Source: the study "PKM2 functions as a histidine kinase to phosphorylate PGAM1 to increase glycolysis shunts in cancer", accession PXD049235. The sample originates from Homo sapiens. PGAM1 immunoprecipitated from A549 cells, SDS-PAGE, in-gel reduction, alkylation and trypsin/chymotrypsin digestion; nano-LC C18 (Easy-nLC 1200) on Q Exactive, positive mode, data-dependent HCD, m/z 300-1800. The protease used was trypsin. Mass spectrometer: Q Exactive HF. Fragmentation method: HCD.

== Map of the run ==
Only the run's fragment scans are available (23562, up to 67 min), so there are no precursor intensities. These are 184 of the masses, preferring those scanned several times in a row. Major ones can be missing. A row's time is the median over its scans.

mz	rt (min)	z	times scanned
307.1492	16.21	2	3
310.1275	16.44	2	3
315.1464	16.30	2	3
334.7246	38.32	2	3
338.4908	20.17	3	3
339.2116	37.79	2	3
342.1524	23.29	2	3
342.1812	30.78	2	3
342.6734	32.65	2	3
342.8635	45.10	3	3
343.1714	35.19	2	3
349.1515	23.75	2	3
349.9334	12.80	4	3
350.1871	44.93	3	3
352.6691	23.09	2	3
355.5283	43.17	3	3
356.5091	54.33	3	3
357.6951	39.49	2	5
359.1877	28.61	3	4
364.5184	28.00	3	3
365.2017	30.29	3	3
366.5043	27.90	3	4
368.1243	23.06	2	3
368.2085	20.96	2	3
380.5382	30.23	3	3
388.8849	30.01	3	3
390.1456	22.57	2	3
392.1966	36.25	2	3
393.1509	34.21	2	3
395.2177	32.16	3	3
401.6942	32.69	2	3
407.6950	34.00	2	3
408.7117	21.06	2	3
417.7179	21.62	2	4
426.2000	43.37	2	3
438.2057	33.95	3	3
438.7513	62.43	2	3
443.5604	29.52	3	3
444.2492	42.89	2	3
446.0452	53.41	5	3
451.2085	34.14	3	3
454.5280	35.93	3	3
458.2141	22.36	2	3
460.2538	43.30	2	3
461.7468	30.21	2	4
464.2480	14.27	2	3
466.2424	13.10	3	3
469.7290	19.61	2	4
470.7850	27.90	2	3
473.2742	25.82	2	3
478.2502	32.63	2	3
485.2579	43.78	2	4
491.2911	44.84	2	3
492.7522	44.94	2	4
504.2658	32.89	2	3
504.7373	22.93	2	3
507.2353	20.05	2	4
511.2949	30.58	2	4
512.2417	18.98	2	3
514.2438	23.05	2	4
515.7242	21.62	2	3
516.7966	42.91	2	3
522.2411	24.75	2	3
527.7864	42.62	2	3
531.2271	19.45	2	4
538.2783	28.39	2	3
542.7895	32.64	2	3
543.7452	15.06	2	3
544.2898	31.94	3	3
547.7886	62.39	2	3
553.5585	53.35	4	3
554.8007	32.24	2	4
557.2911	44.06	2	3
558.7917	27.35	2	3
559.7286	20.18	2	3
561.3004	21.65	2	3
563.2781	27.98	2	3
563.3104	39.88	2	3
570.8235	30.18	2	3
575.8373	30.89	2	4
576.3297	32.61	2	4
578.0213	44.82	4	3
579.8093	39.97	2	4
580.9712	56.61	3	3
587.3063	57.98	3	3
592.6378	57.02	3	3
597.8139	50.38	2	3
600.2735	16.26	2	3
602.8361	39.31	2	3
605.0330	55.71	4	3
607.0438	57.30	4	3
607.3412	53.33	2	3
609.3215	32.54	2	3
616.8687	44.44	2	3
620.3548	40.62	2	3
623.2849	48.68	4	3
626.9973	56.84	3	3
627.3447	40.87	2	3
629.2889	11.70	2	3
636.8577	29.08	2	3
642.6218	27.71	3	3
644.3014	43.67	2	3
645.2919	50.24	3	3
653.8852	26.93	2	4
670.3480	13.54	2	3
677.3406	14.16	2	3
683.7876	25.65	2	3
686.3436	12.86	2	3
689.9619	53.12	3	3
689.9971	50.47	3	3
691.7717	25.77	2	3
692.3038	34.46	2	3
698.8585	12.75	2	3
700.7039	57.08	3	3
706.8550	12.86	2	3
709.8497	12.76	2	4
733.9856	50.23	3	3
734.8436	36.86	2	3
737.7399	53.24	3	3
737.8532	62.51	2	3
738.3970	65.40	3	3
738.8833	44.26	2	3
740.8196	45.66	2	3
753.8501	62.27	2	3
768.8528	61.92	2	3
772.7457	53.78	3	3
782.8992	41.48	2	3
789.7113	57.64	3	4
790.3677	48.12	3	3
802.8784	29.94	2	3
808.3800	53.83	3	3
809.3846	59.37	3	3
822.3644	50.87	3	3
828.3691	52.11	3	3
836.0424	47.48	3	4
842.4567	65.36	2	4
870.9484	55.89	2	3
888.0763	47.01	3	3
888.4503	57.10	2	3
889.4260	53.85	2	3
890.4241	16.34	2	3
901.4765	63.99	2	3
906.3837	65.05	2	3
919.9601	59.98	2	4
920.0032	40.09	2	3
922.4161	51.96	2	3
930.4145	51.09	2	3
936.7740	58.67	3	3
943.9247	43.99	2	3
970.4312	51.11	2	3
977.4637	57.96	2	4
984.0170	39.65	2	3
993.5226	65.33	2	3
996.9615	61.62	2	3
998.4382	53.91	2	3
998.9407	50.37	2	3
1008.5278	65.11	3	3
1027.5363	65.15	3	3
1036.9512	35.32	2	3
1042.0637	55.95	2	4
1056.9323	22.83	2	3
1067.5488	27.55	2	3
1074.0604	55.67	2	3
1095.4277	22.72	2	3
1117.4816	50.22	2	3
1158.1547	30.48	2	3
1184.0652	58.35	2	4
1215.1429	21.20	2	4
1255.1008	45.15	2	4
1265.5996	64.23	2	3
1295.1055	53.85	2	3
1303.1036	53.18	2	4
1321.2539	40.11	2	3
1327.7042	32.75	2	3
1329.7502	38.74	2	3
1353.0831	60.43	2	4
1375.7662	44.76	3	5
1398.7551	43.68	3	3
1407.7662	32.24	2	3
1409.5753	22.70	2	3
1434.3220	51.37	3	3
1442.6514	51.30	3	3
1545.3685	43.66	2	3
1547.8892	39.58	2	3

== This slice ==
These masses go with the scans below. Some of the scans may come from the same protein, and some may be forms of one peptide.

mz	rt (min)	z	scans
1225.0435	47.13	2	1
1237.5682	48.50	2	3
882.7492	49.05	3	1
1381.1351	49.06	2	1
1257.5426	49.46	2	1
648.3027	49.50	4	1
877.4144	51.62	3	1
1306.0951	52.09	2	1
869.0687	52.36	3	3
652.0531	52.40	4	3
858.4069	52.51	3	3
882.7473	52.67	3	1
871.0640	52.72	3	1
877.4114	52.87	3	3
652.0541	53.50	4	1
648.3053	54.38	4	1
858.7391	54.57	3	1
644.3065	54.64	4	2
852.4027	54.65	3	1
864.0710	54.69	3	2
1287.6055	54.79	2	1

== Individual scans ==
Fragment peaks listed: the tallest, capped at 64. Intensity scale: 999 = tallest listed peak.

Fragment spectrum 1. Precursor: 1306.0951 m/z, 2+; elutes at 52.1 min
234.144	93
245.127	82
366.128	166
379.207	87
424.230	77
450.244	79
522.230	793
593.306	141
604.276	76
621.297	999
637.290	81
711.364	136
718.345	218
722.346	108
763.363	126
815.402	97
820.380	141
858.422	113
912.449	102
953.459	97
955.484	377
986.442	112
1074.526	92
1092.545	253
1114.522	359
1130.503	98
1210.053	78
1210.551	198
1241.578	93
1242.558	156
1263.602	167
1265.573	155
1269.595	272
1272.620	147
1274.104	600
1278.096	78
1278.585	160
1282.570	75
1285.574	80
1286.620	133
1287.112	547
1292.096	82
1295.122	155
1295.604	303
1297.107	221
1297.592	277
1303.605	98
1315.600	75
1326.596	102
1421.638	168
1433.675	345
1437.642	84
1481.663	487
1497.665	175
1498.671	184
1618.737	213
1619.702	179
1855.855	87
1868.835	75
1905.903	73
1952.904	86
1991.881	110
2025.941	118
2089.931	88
Peaks accounted for: 234.144 [y2], 711.364 [y6], 858.422 [y7], 955.484 [y8], 1092.545 [y9], 1326.596 [y11], 2089.931 [y18], 522.230 [b4], 621.297 [b5], 718.345 [b6], 815.402 [b7], 912.449 [b8], 1285.574 [b11], 1074.526 [y9-H2O], 1437.642 [y12-H2O], 604.276 [b5-NH3], 379.207 [a3], 593.306 [a5], 1297.107 [precursor-H2O 2+], 1297.592 [precursor-NH3 2+], 366.128 [internal-SYD], 722.346 [internal-PFYSNI]
Call: RSYDVPPPPM(ox)EPDHPFYSNISK + a sodium ion in place of a proton (+21.982 Da) (site open)
How sure: 0.85
Competing matches: something unlisted [0.15]
Source protein: Phosphoglycerate mutase 1 (PGAM1, P18669) (or a close relative)

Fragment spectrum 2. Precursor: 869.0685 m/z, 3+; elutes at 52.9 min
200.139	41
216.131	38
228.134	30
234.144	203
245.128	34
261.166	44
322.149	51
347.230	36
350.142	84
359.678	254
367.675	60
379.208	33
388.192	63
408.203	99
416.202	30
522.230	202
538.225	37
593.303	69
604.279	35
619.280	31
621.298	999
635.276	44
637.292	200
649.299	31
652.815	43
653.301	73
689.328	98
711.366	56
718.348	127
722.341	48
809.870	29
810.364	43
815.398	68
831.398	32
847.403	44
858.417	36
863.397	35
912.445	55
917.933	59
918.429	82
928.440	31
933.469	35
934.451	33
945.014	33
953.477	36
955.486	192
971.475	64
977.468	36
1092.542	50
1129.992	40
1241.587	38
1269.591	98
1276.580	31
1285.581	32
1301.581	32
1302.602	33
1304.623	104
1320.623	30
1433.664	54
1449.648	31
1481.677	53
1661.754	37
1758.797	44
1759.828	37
Relative to scan 1, the neutral mass is about 5.99 Da lighter. The peaks in common include that scan's b5, b6, b7, b8, y2, y6, y8 and y9.
Peaks accounted for: 234.144 [y2], 347.230 [y3], 711.366 [y6], 955.486 [y8], 1092.542 [y9], 1304.623 [y11], 652.815 [y11 2+], 1433.664 [y12], 522.230 [b4], 621.298 [b5], 718.348 [b6], 359.678 [b6 2+], 815.398 [b7], 408.203 [b7 2+], 912.445 [b8], 1301.581 [b11], 1129.992 [b19 2+], 216.131 [y2-H2O], 379.208 [a3], 593.303 [a5], 863.397 [precursor-NH3 3+], 200.139 [internal-NI-CO], 228.134 [internal-NI], 245.128 [internal-PF], 350.142 [internal-PDH]
Call: RSYDVPPPPM(diox)EPDHPFYSNISK
How sure: 0.85
Competing matches: something unlisted [0.15]
Source protein: Phosphoglycerate mutase 1 (PGAM1, P18669) (or a close relative)

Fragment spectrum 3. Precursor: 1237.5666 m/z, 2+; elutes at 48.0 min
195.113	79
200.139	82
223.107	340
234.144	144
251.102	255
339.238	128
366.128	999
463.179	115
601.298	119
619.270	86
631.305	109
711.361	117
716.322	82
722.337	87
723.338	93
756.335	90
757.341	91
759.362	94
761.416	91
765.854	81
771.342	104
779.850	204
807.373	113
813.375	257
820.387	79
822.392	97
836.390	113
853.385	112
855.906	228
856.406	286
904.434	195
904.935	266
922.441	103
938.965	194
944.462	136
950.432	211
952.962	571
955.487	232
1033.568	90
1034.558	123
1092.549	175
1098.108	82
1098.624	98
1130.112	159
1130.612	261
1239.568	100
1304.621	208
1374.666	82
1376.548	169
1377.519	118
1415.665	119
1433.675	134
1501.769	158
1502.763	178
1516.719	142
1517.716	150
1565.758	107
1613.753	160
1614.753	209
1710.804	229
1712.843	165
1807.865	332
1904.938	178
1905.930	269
Peaks accounted for: no ion series assigned
Call: not identified

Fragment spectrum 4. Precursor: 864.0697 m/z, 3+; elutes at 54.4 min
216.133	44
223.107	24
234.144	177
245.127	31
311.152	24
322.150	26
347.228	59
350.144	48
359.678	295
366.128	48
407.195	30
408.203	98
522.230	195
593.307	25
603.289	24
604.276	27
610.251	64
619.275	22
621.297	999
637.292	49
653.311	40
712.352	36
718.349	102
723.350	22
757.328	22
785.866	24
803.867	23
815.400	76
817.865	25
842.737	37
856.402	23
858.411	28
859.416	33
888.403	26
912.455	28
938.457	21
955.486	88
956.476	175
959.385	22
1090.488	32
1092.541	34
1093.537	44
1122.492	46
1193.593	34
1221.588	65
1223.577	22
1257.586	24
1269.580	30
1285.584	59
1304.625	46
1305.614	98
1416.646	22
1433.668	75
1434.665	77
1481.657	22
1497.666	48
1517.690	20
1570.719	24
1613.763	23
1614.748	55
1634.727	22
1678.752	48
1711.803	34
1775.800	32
Compared with scan 1, the neutral mass is about 20.99 Da lighter. Shared peaks include scan 1's b4, b5, b6, b7, b8, b11 and y2. Shifted by that mass: scan 1's y11 to 1305.614.
Peaks accounted for: 234.144 [y2], 347.228 [y3], 712.352 [y6], 859.416 [y7], 956.476 [y8], 1093.537 [y9], 1305.614 [y11], 653.311 [y11 2+], 1434.665 [y12], 1678.752 [y14], 1775.800 [y15], 888.403 [y15 2+], 522.230 [b4], 621.297 [b5], 311.152 [b5 2+], 718.349 [b6], 359.678 [b6 2+], 815.400 [b7], 408.203 [b7 2+], 912.455 [b8], 1285.584 [b11], 1497.666 [b13], 1634.727 [b14], 817.865 [b14 2+], 1122.492 [b19 2+], 216.133 [y2-H2O], 938.457 [y8-H2O], 1416.646 [y12-H2O], 1517.690 [y13-CH4SO], 1614.748 [y14-CH4SO], 1711.803 [y15-CH4SO], 856.402 [y15-CH4SO 2+], 603.289 [b5-H2O], 604.276 [b5-NH3], 1092.541 [b10-CH4SO], 1221.588 [b11-CH4SO], 1433.668 [b13-CH4SO], 1570.719 [b14-CH4SO], 593.307 [a5], 1257.586 [a11], 842.737 [precursor-CH4SO 3+], 245.127 [internal-PF], 350.144 [internal-PDH], 366.128 [internal-SYD], 610.251 [internal-PFYSN(deam)], 757.328 [internal-PDHPFY]
Call: RSYDVPPPPM(ox)EPDHPFYSN(deam)ISK
How sure: 0.90
Competing matches: RSYDVPPPP(ox)MEPDHPFYSN(deam)ISK [0.05]
The peaks do not settle the modification site.
Source protein: Phosphoglycerate mutase 1 (PGAM1, P18669) (or a close relative)

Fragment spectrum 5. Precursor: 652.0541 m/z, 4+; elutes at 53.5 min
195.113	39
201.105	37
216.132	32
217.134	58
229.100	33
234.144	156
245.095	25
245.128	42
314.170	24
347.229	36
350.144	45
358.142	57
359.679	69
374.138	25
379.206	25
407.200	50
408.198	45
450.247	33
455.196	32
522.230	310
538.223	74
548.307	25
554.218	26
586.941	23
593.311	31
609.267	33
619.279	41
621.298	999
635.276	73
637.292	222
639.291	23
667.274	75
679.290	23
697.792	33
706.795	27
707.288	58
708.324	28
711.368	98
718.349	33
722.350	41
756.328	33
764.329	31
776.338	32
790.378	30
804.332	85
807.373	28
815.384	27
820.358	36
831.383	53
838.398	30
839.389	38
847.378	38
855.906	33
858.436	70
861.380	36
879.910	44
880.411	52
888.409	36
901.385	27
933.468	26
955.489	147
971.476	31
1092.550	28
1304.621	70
Peaks accounted for: 234.144 [y2], 347.229 [y3], 548.307 [y5], 711.368 [y6], 858.436 [y7], 955.489 [y8], 1092.550 [y9], 1304.621 [y11], 847.378 [y14 2+], 407.200 [b3], 522.230 [b4], 621.298 [b5], 718.349 [b6], 359.679 [b6 2+], 820.358 [b21 3+], 216.132 [y2-H2O], 708.324 [y12-H2O 2+], 815.384 [y14-CH4SO 2+], 379.206 [a3], 195.113 [internal-PP], 217.134 [internal-PF-CO], 245.128 [internal-PF], 350.144 [internal-PDH], 358.142 [internal-PP(ox)M(ox)], 374.138 [internal-M(ox)EP], 455.196 [internal-PPP(ox)M(ox)], 609.267 [internal-PFYSN], 722.350 [internal-PFYSNI]
Call: RSYDVPPPP(ox)M(ox)EPDHPFYSNISK
How sure: 0.45
Competing matches: RSYDVPPP(ox)PM(ox)EPDHPFYSNISK [0.15]; RSYDVPP(ox)PPM(ox)EPDHPFYSNISK [0.05]; something unlisted [0.35]
The peaks do not settle the modification site.
Source protein: Phosphoglycerate mutase 1 (PGAM1, P18669) (or a close relative), if the peptide is right

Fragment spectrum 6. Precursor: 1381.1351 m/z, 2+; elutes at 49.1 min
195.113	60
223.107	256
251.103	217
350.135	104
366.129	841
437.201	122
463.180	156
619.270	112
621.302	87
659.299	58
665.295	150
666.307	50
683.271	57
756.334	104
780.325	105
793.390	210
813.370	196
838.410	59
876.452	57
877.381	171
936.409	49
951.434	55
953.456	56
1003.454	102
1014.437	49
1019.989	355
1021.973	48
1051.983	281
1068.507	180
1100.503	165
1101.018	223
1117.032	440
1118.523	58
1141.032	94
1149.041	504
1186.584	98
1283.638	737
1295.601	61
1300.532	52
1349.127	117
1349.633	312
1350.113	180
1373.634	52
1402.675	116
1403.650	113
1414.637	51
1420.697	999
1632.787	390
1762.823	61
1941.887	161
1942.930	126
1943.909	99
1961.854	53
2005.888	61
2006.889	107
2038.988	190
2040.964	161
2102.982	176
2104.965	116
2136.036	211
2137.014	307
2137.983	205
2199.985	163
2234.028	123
Peaks accounted for: 876.452 [y7], 1186.584 [y9], 1283.638 [y10], 1420.697 [y11], 1632.787 [y13], 2005.888 [y16], 1003.454 [y16 2+], 2102.982 [y17], 1051.983 [y17 2+], 1149.041 [y19 2+], 251.103 [b2], 366.129 [b3], 659.299 [b6], 2199.985 [b19], 1100.503 [b19 2+], 1402.675 [y11-H2O], 1403.650 [y11-NH3], 1019.989 [y17-CH4SO 2+], 1117.032 [y19-CH4SO 2+], 223.107 [a2], 1349.127 [precursor-CH4SO 2+], 195.113 [internal-PP], 665.295 [internal-PPPPM(ox)E], 683.271 [internal-PPM(ox)EPD], 1349.633 [precursor-CH4SO 2+ M+1], 2006.889 [y16 M+1]
Call: SYDVPPPPM(ox)EPDHPFYSNISK(cam)DR
How sure: 0.60
Competing matches: SYDVPPPPM(ox)EPDHPFYSNISKD(cam)R [0.05]; something unlisted [0.35]
The peaks do not settle the modification site.
Source protein: Phosphoglycerate mutase 1 (PGAM1, P18669) (or a close relative), if the peptide is right

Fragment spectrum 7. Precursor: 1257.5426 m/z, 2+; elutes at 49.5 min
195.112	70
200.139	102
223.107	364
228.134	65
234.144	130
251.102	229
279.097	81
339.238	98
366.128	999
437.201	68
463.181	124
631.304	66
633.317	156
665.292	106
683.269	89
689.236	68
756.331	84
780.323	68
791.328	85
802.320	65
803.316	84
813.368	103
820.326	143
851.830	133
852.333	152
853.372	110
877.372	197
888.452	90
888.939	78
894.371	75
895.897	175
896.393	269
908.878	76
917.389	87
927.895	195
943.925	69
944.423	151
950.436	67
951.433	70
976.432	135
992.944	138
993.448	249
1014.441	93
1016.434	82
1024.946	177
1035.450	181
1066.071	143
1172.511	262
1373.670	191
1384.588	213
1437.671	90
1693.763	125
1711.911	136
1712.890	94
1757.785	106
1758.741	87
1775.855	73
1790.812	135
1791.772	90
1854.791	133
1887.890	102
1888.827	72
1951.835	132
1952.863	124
Peaks accounted for: 234.144 [y2], 791.328 [y6], 1035.450 [y8], 1172.511 [y9], 1384.588 [y11], 1854.791 [y15], 927.895 [y15 2+], 1951.835 [y16], 976.432 [y16 2+], 1024.946 [y17 2+], 251.102 [b2], 366.128 [b3], 944.423 [y16-CH4SO 2+], 992.944 [y17-CH4SO 2+], 1016.434 [y17-NH3 2+], 223.107 [a2], 665.292 [internal-PPPPM(ox)E], 683.269 [internal-PPM(ox)EPD], 689.236 [internal-PFY(ph)SN], 802.320 [internal-PFY(ph)SNI], 803.316 [internal-PFY(ph)SNI M+1], 993.448 [y17-CH4SO 2+ M+1]
Call: SYDVPPPPM(ox)EPDHPFY(ph)SNISK selected as M+1
How sure: 0.90
Source protein: Phosphoglycerate mutase 1 (PGAM1, P18669) (or a close relative)

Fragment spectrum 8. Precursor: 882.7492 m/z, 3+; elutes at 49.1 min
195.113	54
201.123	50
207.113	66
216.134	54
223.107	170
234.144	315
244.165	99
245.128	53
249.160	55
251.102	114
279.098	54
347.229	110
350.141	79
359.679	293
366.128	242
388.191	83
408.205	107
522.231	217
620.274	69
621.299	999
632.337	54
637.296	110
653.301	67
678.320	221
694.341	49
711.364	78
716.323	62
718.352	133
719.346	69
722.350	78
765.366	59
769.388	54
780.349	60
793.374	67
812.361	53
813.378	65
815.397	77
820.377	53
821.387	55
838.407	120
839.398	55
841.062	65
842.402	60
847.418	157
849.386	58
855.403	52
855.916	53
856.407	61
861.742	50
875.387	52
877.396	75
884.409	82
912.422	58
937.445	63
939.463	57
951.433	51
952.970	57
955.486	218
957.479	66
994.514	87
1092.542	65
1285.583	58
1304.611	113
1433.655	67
Peaks accounted for: no ion series assigned
Call: unidentified

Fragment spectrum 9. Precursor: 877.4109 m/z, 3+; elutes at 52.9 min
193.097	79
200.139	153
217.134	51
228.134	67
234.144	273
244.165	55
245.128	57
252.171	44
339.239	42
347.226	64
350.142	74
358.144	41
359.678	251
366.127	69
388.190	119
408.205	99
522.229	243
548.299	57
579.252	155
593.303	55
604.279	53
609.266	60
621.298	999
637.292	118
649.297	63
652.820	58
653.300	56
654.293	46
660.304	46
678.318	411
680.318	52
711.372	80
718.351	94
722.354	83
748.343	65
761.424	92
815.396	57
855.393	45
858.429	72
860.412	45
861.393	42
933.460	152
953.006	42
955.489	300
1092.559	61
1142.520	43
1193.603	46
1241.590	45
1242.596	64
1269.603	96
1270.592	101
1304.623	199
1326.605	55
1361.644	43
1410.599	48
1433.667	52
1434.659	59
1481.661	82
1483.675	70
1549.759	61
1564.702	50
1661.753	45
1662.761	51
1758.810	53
Peaks accounted for: no ion series assigned
Call: no reliable match

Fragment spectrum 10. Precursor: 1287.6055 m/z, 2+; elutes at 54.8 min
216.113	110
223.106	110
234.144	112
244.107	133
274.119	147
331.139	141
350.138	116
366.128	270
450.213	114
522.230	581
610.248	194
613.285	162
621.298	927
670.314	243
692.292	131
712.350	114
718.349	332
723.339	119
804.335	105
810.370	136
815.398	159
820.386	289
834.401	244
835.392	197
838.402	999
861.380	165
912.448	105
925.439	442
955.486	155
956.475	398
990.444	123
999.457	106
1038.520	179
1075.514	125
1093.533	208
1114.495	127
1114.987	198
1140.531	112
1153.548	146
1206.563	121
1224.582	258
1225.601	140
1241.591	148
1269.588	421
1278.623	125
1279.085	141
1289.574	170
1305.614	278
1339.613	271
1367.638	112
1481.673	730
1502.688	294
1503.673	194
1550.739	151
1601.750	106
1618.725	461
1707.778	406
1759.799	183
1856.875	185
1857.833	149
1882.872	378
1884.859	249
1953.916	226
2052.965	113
Relative to scan 4, the neutral mass is about 15.99 Da lighter. Shared peaks include that scan's b6, b7, b8, y2, y6, y8, y9 and y11. Shifted by that mass, divided by the ion's charge: scan 4's b11 to 1269.588, b13 to 1481.673, b14 to 1618.725, b19 2+ to 1114.495, y15 to 1759.799.
Peaks accounted for: 234.144 [y2], 712.350 [y6], 956.475 [y8], 1093.533 [y9], 1305.614 [y11], 1759.799 [y15], 1856.875 [y16], 1953.916 [y17], 2052.965 [y18], 522.230 [b4], 621.298 [b5], 718.349 [b6], 815.398 [b7], 912.448 [b8], 1140.531 [b10], 1269.588 [b11], 1481.673 [b13], 1618.725 [b14], 1114.495 [b19 2+], 1075.514 [y9-H2O], 1241.591 [a11], 1279.085 [precursor-NH3 2+], 366.128 [internal-SYD], 610.248 [internal-PFYSN(deam)], 723.339 [internal-PFYSN(deam)I]
Call: RSYDVPPPPMEPDHPFYSN(deam)ISK
How sure: 0.90
Source protein: Phosphoglycerate mutase 1 (PGAM1, P18669) (or a close relative)

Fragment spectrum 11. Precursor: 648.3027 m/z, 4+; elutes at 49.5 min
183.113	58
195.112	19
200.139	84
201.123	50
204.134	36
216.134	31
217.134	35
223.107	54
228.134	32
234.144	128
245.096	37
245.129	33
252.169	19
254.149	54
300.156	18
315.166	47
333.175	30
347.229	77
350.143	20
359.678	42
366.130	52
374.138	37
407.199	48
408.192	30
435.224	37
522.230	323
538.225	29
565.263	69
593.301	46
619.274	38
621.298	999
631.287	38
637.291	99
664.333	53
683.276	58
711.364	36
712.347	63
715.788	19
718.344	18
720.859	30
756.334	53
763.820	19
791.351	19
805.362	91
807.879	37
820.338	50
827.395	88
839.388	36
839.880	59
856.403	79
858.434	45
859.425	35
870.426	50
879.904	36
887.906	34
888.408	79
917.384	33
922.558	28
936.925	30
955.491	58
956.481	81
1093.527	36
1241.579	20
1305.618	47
The same neutral mass as scan 4, at another charge, but 5 min earlier. Shared peaks include that scan's y2, y3, y6, y7, y8, y9, y11 and y15 2+.
Peaks accounted for: 234.144 [y2], 347.229 [y3], 712.347 [y6], 859.425 [y7], 956.481 [y8], 1093.527 [y9], 1305.618 [y11], 791.351 [y13 2+], 839.880 [y14 2+], 888.408 [y15 2+], 936.925 [y16 2+], 407.199 [b3], 522.230 [b4], 621.298 [b5], 718.344 [b6], 359.678 [b6 2+], 216.134 [y2-H2O], 807.879 [y14-CH4SO 2+], 856.403 [y15-CH4SO 2+], 879.904 [y15-NH3 2+], 593.301 [a5], 183.113 [internal-IS-H2O], 195.112 [internal-PP], 201.123 [internal-IS], 217.134 [internal-PF-CO], 245.096 [internal-PM(ox)], 245.129 [internal-PF], 350.143 [internal-PDH], 366.130 [internal-SYD], 374.138 [internal-PM(ox)E], 408.192 [internal-PFY]
Call: RSYDVPPPPM(ox)EPDHPFYSN(deam)ISK
How sure: 0.80
Competing matches: something unlisted [0.20]
Source protein: Phosphoglycerate mutase 1 (PGAM1, P18669) (or a close relative), if the peptide is right

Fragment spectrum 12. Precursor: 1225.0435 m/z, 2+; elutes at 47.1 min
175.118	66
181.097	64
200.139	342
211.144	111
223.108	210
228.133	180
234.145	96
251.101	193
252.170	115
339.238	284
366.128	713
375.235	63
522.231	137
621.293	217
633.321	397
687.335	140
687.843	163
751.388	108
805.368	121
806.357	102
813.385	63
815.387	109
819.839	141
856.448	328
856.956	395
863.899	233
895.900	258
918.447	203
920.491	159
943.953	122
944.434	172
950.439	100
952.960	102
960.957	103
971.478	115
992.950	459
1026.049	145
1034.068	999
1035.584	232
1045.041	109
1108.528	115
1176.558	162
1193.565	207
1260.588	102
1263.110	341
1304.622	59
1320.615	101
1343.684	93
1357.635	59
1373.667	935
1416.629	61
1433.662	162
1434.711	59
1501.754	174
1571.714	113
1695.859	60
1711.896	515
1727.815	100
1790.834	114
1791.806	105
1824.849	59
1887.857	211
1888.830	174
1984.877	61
Peaks accounted for: no ion series assigned
Call: not identified

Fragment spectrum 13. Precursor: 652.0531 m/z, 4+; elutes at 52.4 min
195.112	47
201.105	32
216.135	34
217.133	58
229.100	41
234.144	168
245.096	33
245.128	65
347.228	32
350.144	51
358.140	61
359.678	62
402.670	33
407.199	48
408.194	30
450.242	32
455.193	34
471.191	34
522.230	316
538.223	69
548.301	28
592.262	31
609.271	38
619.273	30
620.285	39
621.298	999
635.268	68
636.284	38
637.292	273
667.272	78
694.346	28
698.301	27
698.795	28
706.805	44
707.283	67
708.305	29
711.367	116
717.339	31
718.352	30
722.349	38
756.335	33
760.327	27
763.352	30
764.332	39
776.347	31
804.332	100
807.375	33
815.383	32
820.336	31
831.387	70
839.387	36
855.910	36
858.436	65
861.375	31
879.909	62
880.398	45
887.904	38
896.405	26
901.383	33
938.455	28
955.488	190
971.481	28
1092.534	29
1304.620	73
The same neutral mass and time as scan 2, whose b7, b7 2+, y2, y3, y6, y8, y9 and y11 are here too. So this is probably the same peptide, although on its own this scan gives no match.
Peaks accounted for: no ion series assigned
Call: unidentified

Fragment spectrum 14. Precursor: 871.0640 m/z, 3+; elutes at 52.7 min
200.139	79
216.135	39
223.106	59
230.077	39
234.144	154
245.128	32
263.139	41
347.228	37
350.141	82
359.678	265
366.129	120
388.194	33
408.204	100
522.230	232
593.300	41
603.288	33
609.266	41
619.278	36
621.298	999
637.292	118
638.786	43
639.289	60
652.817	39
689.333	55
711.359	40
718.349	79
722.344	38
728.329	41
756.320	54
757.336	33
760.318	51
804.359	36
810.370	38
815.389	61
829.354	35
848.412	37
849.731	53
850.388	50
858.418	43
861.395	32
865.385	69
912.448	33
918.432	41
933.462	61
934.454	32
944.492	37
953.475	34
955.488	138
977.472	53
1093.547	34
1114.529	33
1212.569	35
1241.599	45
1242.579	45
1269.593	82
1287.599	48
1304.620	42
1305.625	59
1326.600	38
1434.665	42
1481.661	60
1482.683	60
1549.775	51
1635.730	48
Same neutral mass as scan 1, in a different charge state. A modification may sit on another residue here, which would move the fragments between the two sites. The peaks in common include scan 1's b4, b5, b6, b8, y2, y6 and y8.
Peaks accounted for: 234.144 [y2], 347.228 [y3], 711.359 [y6], 955.488 [y8], 1304.620 [y11], 652.817 [y11 2+], 728.329 [y12 2+], 522.230 [b4], 621.298 [b5], 718.349 [b6], 359.678 [b6 2+], 408.204 [b7 2+], 912.448 [b8], 760.318 [b13 2+], 216.135 [y2-H2O], 1287.599 [y11-NH3], 1635.730 [y14-CH4SO], 603.288 [b5-H2O], 593.300 [a5], 849.731 [precursor-CH4SO 3+], 865.385 [precursor-NH3 3+], 245.128 [internal-PF], 366.129 [internal-SYD], 609.266 [internal-PFYSN], 722.344 [internal-PFYSNI], 1305.625 [y11 M+1]
Call: RSYDVPPPPM(ox)EPDHPFYSNISK plus a sodium ion in place of a proton (+21.982 Da), site not determined
How sure: 0.85
Competing matches: something unlisted [0.15]
Source protein: Phosphoglycerate mutase 1 (PGAM1, P18669) (or a close relative)

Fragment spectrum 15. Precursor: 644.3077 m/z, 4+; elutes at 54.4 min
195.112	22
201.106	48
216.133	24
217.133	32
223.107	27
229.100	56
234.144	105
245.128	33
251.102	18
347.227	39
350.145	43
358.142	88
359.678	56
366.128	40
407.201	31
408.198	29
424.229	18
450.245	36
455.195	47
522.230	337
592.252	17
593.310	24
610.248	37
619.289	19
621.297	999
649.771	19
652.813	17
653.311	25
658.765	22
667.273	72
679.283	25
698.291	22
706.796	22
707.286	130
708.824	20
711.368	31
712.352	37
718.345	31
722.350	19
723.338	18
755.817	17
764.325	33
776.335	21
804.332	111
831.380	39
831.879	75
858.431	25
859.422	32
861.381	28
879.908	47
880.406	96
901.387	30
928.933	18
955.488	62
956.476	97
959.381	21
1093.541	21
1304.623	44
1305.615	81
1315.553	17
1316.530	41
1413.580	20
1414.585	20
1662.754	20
Same neutral mass as scan 10, in a different charge state and at about the same time. The peaks in common include scan 10's b4, b5, b6, y2, y6, y8, y9 and y11.
Peaks accounted for: 234.144 [y2], 347.227 [y3], 712.352 [y6], 859.422 [y7], 956.476 [y8], 1093.541 [y9], 1305.615 [y11], 653.311 [y11 2+], 1662.754 [y14], 831.879 [y14 2+], 880.406 [y15 2+], 928.933 [y16 2+], 723.338 [y19 3+], 407.201 [b3], 522.230 [b4], 621.297 [b5], 718.345 [b6], 359.678 [b6 2+], 408.198 [b7 2+], 216.133 [y2-H2O], 708.824 [y12-H2O 2+], 195.112 [internal-PP], 201.106 [internal-PM-CO], 217.133 [internal-PF-CO], 223.107 [internal-SY-CO], 229.100 [internal-PM], 245.128 [internal-PF], 251.102 [internal-SY], 350.145 [internal-PDH], 358.142 [internal-PME], 366.128 [internal-SYD], 455.195 [internal-PPME], 610.248 [internal-PFYSN(deam)], 667.273 [internal-PPMEPD], 707.286 [internal-PMEPDH]
Call: RSYDVPPPPMEPDHPFYSN(deam)ISK
How sure: 0.90
Source protein: Phosphoglycerate mutase 1 (PGAM1, P18669) (or a close relative)

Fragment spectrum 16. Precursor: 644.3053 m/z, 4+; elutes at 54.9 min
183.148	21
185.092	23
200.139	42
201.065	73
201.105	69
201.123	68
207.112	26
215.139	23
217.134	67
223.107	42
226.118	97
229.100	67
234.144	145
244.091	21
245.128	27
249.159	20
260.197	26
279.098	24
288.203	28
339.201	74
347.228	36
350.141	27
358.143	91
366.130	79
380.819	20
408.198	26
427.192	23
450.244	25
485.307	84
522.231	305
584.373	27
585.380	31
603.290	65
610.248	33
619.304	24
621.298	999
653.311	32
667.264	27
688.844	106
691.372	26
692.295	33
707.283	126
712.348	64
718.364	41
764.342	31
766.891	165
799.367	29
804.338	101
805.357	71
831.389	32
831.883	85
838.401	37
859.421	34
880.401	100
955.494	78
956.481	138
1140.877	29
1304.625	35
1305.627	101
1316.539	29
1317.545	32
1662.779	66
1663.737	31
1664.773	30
Same neutral mass as scan 10, in a different charge state and at about the same time. Shared peaks include that scan's b4, b5, b6, y2, y6, y8 and y11.
Peaks accounted for: 234.144 [y2], 347.228 [y3], 712.348 [y6], 859.421 [y7], 956.481 [y8], 1305.627 [y11], 653.311 [y11 2+], 1662.779 [y14], 831.883 [y14 2+], 880.401 [y15 2+], 522.231 [b4], 621.298 [b5], 718.364 [b6], 603.290 [b5-H2O], 201.105 [internal-PM-CO], 201.123 [internal-IS], 217.134 [internal-PF-CO], 229.100 [internal-PM], 245.128 [internal-PF], 279.098 [internal-YD], 358.143 [internal-PME], 366.130 [internal-SYD], 610.248 [internal-PFYSN(deam)], 707.283 [internal-PMEPDH]
Call: RSYDVPPPPMEPDHPFYSN(deam)ISK
How sure: 0.95
Source protein: Phosphoglycerate mutase 1 (PGAM1, P18669) (or a close relative)

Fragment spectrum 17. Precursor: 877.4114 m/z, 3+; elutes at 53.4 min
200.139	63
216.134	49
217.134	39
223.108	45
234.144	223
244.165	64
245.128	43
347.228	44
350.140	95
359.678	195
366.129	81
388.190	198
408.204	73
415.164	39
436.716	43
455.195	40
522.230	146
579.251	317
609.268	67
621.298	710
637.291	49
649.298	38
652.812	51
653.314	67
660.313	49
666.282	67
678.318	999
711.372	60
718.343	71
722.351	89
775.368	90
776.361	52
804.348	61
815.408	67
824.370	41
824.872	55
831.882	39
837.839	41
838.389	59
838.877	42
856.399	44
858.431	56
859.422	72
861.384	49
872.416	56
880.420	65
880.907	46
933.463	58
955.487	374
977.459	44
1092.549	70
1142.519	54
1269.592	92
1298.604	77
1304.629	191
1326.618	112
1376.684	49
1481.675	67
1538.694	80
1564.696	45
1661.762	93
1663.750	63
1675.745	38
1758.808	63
Compared with scan 2, the neutral mass is about 25.03 Da heavier. Recurring here: that scan's y2, y3, y6, y8, y9, y11 and y11 2+. Moved by the same mass, divided by the ion's charge: scan 2's b11 to 1326.618, b19 2+ to 1142.519.
Peaks accounted for: 234.144 [y2], 347.228 [y3], 711.372 [y6], 858.431 [y7], 955.487 [y8], 1092.549 [y9], 1304.629 [y11], 652.812 [y11 2+], 1564.696 [y13], 1661.762 [y14], 1758.808 [y15], 579.251 [b4], 678.318 [b5], 775.368 [b6], 388.190 [b6 2+], 872.416 [b7], 436.716 [b7 2+], 1326.618 [b11], 1538.694 [b13], 1675.745 [b14], 838.389 [b14 2+], 1142.519 [b19 2+], 216.134 [y2-H2O], 660.313 [b5-H2O], 217.134 [internal-PF-CO], 245.128 [internal-PF], 366.129 [internal-SYD], 455.195 [internal-PPME], 609.268 [internal-PFYSN], 649.298 [internal-PPPPME], 722.351 [internal-PFYSNI], 653.314 [y11 2+ M+1]
Call: (cam)-RSYDVPPPPMEPDHPFYSNISK
How sure: 0.60
Competing matches: RSYD(cam)VPPPPMEPDHPFYSNISK [0.10]; something unlisted [0.30]
The peaks do not settle the modification site.
Source protein: Phosphoglycerate mutase 1 (PGAM1, P18669) (or a close relative), if the peptide is right

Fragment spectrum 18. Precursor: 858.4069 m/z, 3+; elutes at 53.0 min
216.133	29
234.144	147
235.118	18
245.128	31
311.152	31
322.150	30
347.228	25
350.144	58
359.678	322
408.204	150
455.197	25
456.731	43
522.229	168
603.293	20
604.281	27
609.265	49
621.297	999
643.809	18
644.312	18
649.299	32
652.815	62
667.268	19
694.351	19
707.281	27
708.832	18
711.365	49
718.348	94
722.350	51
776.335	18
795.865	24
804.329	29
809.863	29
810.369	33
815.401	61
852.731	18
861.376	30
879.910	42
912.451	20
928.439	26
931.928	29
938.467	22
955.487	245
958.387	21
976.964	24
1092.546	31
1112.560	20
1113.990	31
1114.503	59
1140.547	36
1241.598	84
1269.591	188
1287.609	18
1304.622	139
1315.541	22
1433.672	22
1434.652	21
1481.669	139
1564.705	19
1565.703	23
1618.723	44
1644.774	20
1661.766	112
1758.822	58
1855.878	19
Relative to scan 16, the neutral mass is about 0.99 Da lighter. Recurring here: that scan's b4, b5, b6, y2 and y3. Moved by the same mass, divided by the ion's charge: that scan's y6 to 711.365, y8 to 955.487, y11 to 1304.622, y11 2+ to 652.815, y14 to 1661.766.
Peaks accounted for: 234.144 [y2], 347.228 [y3], 711.365 [y6], 955.487 [y8], 1092.546 [y9], 1304.622 [y11], 652.815 [y11 2+], 1433.672 [y12], 1564.705 [y13], 1661.766 [y14], 1758.822 [y15], 879.910 [y15 2+], 1855.878 [y16], 928.439 [y16 2+], 976.964 [y17 2+], 522.229 [b4], 621.297 [b5], 311.152 [b5 2+], 718.348 [b6], 359.678 [b6 2+], 815.401 [b7], 408.204 [b7 2+], 912.451 [b8], 456.731 [b8 2+], 1140.547 [b10], 1269.591 [b11], 1481.669 [b13], 1618.723 [b14], 809.863 [b14 2+], 931.928 [b16 2+], 1113.990 [b19 2+], 216.133 [y2-H2O], 938.467 [y8-NH3], 643.809 [y11-H2O 2+], 603.293 [b5-H2O], 1112.560 [a10], 1241.598 [a11], 852.731 [precursor-NH3 3+], 235.118 [internal-HP], 245.128 [internal-PF], 350.144 [internal-PDH], 455.197 [internal-PPME], 609.265 [internal-PFYSN], 649.299 [internal-PPPPME], 707.281 [internal-PMEPDH], 722.350 [internal-PFYSNI], 644.312 [y11-H2O 2+ M+1], 810.369 [b14 2+ M+1], 1565.703 [y13 M+1]
Call: RSYDVPPPPMEPDHPFYSNISK
How sure: 0.99
Source protein: Phosphoglycerate mutase 1 (PGAM1, P18669) (or a close relative)

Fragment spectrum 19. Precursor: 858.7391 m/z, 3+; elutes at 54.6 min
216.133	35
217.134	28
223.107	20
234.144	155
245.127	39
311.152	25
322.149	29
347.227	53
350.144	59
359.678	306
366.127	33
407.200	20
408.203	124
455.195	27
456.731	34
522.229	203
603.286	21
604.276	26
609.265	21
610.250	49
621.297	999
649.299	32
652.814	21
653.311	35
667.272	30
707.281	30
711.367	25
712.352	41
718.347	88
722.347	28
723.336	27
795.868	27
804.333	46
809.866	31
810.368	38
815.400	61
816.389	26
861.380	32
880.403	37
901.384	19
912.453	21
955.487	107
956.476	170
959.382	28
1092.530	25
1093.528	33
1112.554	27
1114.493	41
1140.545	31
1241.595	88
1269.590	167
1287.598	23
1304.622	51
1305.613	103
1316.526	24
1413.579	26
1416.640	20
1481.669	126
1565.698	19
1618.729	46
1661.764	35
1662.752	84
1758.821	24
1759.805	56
Same neutral mass as scan 10, in a different charge state and at about the same time. Recurring here: scan 10's b14, b19 2+, y2, y6, y8, y9, y11 and y15.
Peaks accounted for: 234.144 [y2], 347.227 [y3], 712.352 [y6], 956.476 [y8], 1093.528 [y9], 1305.613 [y11], 653.311 [y11 2+], 1565.698 [y13], 1662.752 [y14], 1759.805 [y15], 880.403 [y15 2+], 723.336 [y19 3+], 407.200 [b3], 522.229 [b4], 621.297 [b5], 311.152 [b5 2+], 718.347 [b6], 359.678 [b6 2+], 815.400 [b7], 408.203 [b7 2+], 912.453 [b8], 456.731 [b8 2+], 1140.545 [b10], 1269.590 [b11], 1481.669 [b13], 1618.729 [b14], 809.866 [b14 2+], 1114.493 [b19 2+], 216.133 [y2-H2O], 1287.598 [y11-H2O], 1416.640 [y12-H2O], 603.286 [b5-H2O], 604.276 [b5-NH3], 1112.554 [a10], 1241.595 [a11], 217.134 [internal-PF-CO], 245.127 [internal-PF], 350.144 [internal-PDH], 366.127 [internal-SYD], 455.195 [internal-PPME], 610.250 [internal-PFYSN(deam)], 649.299 [internal-PPPPME], 667.272 [internal-PPMEPD], 707.281 [internal-PMEPDH], 810.368 [b14 2+ M+1]
Call: RSYDVPPPPMEPDHPFYSN(deam)ISK
How sure: 0.95
Source protein: Phosphoglycerate mutase 1 (PGAM1, P18669) (or a close relative)

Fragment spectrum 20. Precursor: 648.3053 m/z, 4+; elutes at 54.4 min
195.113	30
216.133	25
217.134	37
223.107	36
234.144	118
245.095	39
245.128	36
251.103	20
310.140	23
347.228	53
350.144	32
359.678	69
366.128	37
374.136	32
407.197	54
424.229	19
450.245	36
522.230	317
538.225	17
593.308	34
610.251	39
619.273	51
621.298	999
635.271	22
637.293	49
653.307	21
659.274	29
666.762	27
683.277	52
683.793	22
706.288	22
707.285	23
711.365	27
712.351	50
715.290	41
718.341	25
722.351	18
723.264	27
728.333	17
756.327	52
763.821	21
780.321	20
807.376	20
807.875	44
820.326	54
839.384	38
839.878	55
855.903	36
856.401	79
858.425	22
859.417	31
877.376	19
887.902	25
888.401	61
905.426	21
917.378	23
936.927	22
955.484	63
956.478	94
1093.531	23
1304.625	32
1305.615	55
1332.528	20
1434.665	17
The same neutral mass as scan 4, at another charge and at about the same time. Shared peaks include scan 4's y6, y7, y8, y9, y11, y11 2+, y12 and y15 2+.
Peaks accounted for: 234.144 [y2], 347.228 [y3], 712.351 [y6], 859.417 [y7], 956.478 [y8], 1093.531 [y9], 1305.615 [y11], 653.307 [y11 2+], 1434.665 [y12], 839.878 [y14 2+], 888.401 [y15 2+], 936.927 [y16 2+], 407.197 [b3], 522.230 [b4], 621.298 [b5], 718.341 [b6], 359.678 [b6 2+], 216.133 [y2-H2O], 807.875 [y14-CH4SO 2+], 856.401 [y15-CH4SO 2+], 195.113 [internal-PP], 217.134 [internal-PF-CO], 223.107 [internal-SY-CO], 245.095 [internal-PM(ox)], 245.128 [internal-PF], 251.103 [internal-SY], 350.144 [internal-PDH], 366.128 [internal-SYD], 374.136 [internal-PM(ox)E], 610.251 [internal-PFYSN(deam)]
Call: RSYDVPPPPM(ox)EPDHPFYSN(deam)ISK
How sure: 0.90
Source protein: Phosphoglycerate mutase 1 (PGAM1, P18669) (or a close relative)

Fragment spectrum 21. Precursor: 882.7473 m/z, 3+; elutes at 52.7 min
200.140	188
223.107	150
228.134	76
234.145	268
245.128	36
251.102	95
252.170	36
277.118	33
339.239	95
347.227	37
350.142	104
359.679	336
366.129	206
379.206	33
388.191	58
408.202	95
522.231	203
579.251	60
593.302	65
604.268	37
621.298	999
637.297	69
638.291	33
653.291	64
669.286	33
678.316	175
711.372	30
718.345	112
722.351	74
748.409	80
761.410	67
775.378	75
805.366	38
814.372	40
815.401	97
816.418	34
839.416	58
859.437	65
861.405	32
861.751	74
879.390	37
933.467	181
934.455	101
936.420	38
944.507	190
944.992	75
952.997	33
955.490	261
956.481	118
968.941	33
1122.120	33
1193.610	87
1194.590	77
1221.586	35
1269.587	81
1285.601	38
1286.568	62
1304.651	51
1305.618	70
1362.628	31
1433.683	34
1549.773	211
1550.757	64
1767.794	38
Peaks accounted for: 234.145 [y2], 347.227 [y3], 711.372 [y6], 955.490 [y8], 522.231 [b4], 621.298 [b5], 718.345 [b6], 359.679 [b6 2+], 815.401 [b7], 408.202 [b7 2+], 1285.601 [b11], 604.268 [b5-NH3], 1221.586 [b11-CH4SO], 379.206 [a3], 593.302 [a5], 366.129 [internal-SYD], 722.351 [internal-PFYSNI]
Call: RSYDVPPPPM(ox)EPDH(cam)PFYSNISK
How sure: 0.30
Competing matches: RSYDVPPPPM(ox)EPD(cam)HPFYSNISK [0.05]; something unlisted [0.65]
The peaks do not settle the modification site.
Source protein: Phosphoglycerate mutase 1 (PGAM1, P18669) (or a close relative), if the peptide is right

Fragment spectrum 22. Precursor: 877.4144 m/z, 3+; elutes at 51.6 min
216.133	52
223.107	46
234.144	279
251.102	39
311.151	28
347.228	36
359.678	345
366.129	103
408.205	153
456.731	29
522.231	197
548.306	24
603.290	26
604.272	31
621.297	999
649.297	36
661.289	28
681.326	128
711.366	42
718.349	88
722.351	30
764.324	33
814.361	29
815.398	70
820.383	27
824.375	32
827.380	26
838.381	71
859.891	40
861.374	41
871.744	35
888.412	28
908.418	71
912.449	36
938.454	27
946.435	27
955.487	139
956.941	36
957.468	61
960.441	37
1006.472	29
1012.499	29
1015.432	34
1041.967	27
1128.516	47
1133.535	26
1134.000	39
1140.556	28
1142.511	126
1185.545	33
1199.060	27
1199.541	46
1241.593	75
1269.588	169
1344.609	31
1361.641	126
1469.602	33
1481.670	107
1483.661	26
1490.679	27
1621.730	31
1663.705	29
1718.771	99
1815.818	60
Against scan 18, this peptide measures about 57.02 Da heavier. Recurring here: that scan's b8 2+, b10, b11, b13, y2, y3, y6 and y8. Moved by the same mass, divided by the ion's charge: that scan's b14 2+ to 838.381, b16 2+ to 960.441, b19 2+ to 1142.511, y11 to 1361.641, y11 2+ to 681.326.
Peaks accounted for: 234.144 [y2], 347.228 [y3], 548.306 [y5], 711.366 [y6], 955.487 [y8], 1361.641 [y11], 681.326 [y11 2+], 1490.679 [y12], 1621.730 [y13], 1718.771 [y14], 859.891 [y14 2+], 1815.818 [y15], 908.418 [y15 2+], 956.941 [y16 2+], 522.231 [b4], 621.297 [b5], 311.151 [b5 2+], 718.349 [b6], 359.678 [b6 2+], 815.398 [b7], 408.205 [b7 2+], 912.449 [b8], 456.731 [b8 2+], 1140.556 [b10], 1269.588 [b11], 1481.670 [b13], 838.381 [b14 2+], 960.441 [b16 2+], 1041.967 [b17 2+], 1142.511 [b19 2+], 1199.060 [b20 2+], 216.133 [y2-H2O], 938.454 [y8-NH3], 1344.609 [y11-NH3], 1185.545 [y20-NH3 2+], 603.290 [b5-H2O], 604.272 [b5-NH3], 1134.000 [b19-NH3 2+], 1241.593 [a11], 871.744 [precursor-NH3 3+], 223.107 [internal-SY-CO], 251.102 [internal-SY], 366.129 [internal-SYD], 649.297 [internal-PPPPME], 722.351 [internal-PFYSNI]
Call: RSYDVPPPPMEPDH(cam)PFYSNISK
How sure: 0.90
Source protein: Phosphoglycerate mutase 1 (PGAM1, P18669) (or a close relative)

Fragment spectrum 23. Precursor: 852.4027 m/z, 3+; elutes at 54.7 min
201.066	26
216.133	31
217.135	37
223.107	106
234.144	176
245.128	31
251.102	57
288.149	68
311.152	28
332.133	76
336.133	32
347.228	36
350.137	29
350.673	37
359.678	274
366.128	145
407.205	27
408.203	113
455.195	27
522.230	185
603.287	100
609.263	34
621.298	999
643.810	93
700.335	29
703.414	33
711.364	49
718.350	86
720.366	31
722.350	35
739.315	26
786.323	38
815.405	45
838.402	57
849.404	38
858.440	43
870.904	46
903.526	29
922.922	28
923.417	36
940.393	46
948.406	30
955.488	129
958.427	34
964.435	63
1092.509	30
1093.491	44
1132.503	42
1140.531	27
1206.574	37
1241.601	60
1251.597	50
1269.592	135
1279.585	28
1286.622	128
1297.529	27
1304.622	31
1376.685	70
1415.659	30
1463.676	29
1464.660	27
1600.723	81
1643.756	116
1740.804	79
Compared with scan 18, this peptide measures about 18.01 Da lighter. Recurring here: that scan's b6 2+, b7, b7 2+, b11, y2, y3, y6 and y8. Shifted by that mass, divided by the ion's charge: that scan's b13 to 1463.676, b14 to 1600.723, b16 2+ to 922.922, y11 to 1286.622, y11 2+ to 643.810.
Peaks accounted for: 234.144 [y2], 347.228 [y3], 711.364 [y6], 858.440 [y7], 955.488 [y8], 1286.622 [y11], 643.810 [y11 2+], 1415.659 [y12], 1643.756 [y14], 1740.804 [y15], 870.904 [y15 2+], 407.205 [b3], 522.230 [b4], 621.298 [b5], 311.152 [b5 2+], 718.350 [b6], 359.678 [b6 2+], 815.405 [b7], 408.203 [b7 2+], 1269.592 [b11], 1463.676 [b13], 1600.723 [b14], 922.922 [b16 2+], 216.133 [y2-H2O], 603.287 [b5-H2O], 700.335 [b6-H2O], 350.673 [b6-H2O 2+], 1251.597 [b11-H2O], 1241.601 [a11], 217.135 [internal-PF-CO], 223.107 [internal-SY-CO], 245.128 [internal-PF], 251.102 [internal-SY], 332.133 [internal-PD(-h2o)H], 366.128 [internal-SYD], 455.195 [internal-PPME], 609.263 [internal-PFYSN], 722.350 [internal-PFYSNI], 739.315 [internal-PD(-h2o)HPFY], 923.417 [b16 2+ M+1]
Call: RSYDVPPPPMEPD(-h2o)HPFYSNISK
How sure: 0.85
Competing matches: something unlisted [0.15]
Source protein: Phosphoglycerate mutase 1 (PGAM1, P18669) (or a close relative)

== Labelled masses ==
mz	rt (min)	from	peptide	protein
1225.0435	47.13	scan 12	unknown	-
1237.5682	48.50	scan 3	unknown	-
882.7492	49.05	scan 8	unknown	-
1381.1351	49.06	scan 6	SYDVPPPPM(ox)EPDHPFYSNISK(cam)DR (uncertain)	PGAM1 (or a close relative), if the peptide is right
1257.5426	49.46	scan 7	SYDVPPPPM(ox)EPDHPFY(ph)SNISK selected as M+1	PGAM1 (or a close relative)
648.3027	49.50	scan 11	RSYDVPPPPM(ox)EPDHPFYSN(deam)ISK (uncertain)	PGAM1 (or a close relative), if the peptide is right
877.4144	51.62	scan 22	RSYDVPPPPMEPDH(cam)PFYSNISK	PGAM1 (or a close relative)
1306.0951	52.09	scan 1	RSYDVPPPPM(ox)EPDHPFYSNISK plus a sodium ion in place of a proton (+21.982 Da), site not determined	PGAM1 (or a close relative)
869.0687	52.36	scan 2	RSYDVPPPPM(diox)EPDHPFYSNISK	PGAM1 (or a close relative)
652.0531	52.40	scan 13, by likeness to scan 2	RSYDVPPPPM(diox)EPDHPFYSNISK	PGAM1 (or a close relative)
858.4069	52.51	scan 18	RSYDVPPPPMEPDHPFYSNISK	PGAM1 (or a close relative)
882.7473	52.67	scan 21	RSYDVPPPPM(ox)EPDH(cam)PFYSNISK (only a guess)	PGAM1 (or a close relative), if the peptide is right
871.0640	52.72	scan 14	RSYDVPPPPM(ox)EPDHPFYSNISK and a sodium ion in place of a proton (+21.982 Da), position not fixed by the fragments	PGAM1 (or a close relative)
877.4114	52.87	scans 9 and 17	(cam)-RSYDVPPPPMEPDHPFYSNISK (uncertain)	PGAM1 (or a close relative), if the peptide is right
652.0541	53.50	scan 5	RSYDVPPPP(ox)M(ox)EPDHPFYSNISK (only a guess)	PGAM1 (or a close relative), if the peptide is right
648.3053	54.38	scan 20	RSYDVPPPPM(ox)EPDHPFYSN(deam)ISK	PGAM1 (or a close relative)
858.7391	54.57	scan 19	RSYDVPPPPMEPDHPFYSN(deam)ISK	PGAM1 (or a close relative)
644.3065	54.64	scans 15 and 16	RSYDVPPPPMEPDHPFYSN(deam)ISK	PGAM1 (or a close relative)
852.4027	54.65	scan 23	RSYDVPPPPMEPD(-h2o)HPFYSNISK	PGAM1 (or a close relative)
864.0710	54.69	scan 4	RSYDVPPPPM(ox)EPDHPFYSN(deam)ISK (site uncertain)	PGAM1 (or a close relative)
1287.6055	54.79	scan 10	RSYDVPPPPMEPDHPFYSN(deam)ISK	PGAM1 (or a close relative)

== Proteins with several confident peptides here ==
- Scans 1, 2, 4, 7, 10, 14, 15, 16, 18, 19, 20, 22 and 23: 2 peptides of Phosphoglycerate mutase 1 (PGAM1, P18669). These scans cover residues 117-138 of its 254 residues. Each could also come from a close relative. Scans 5, 6, 11, 17 and 21 may belong here too.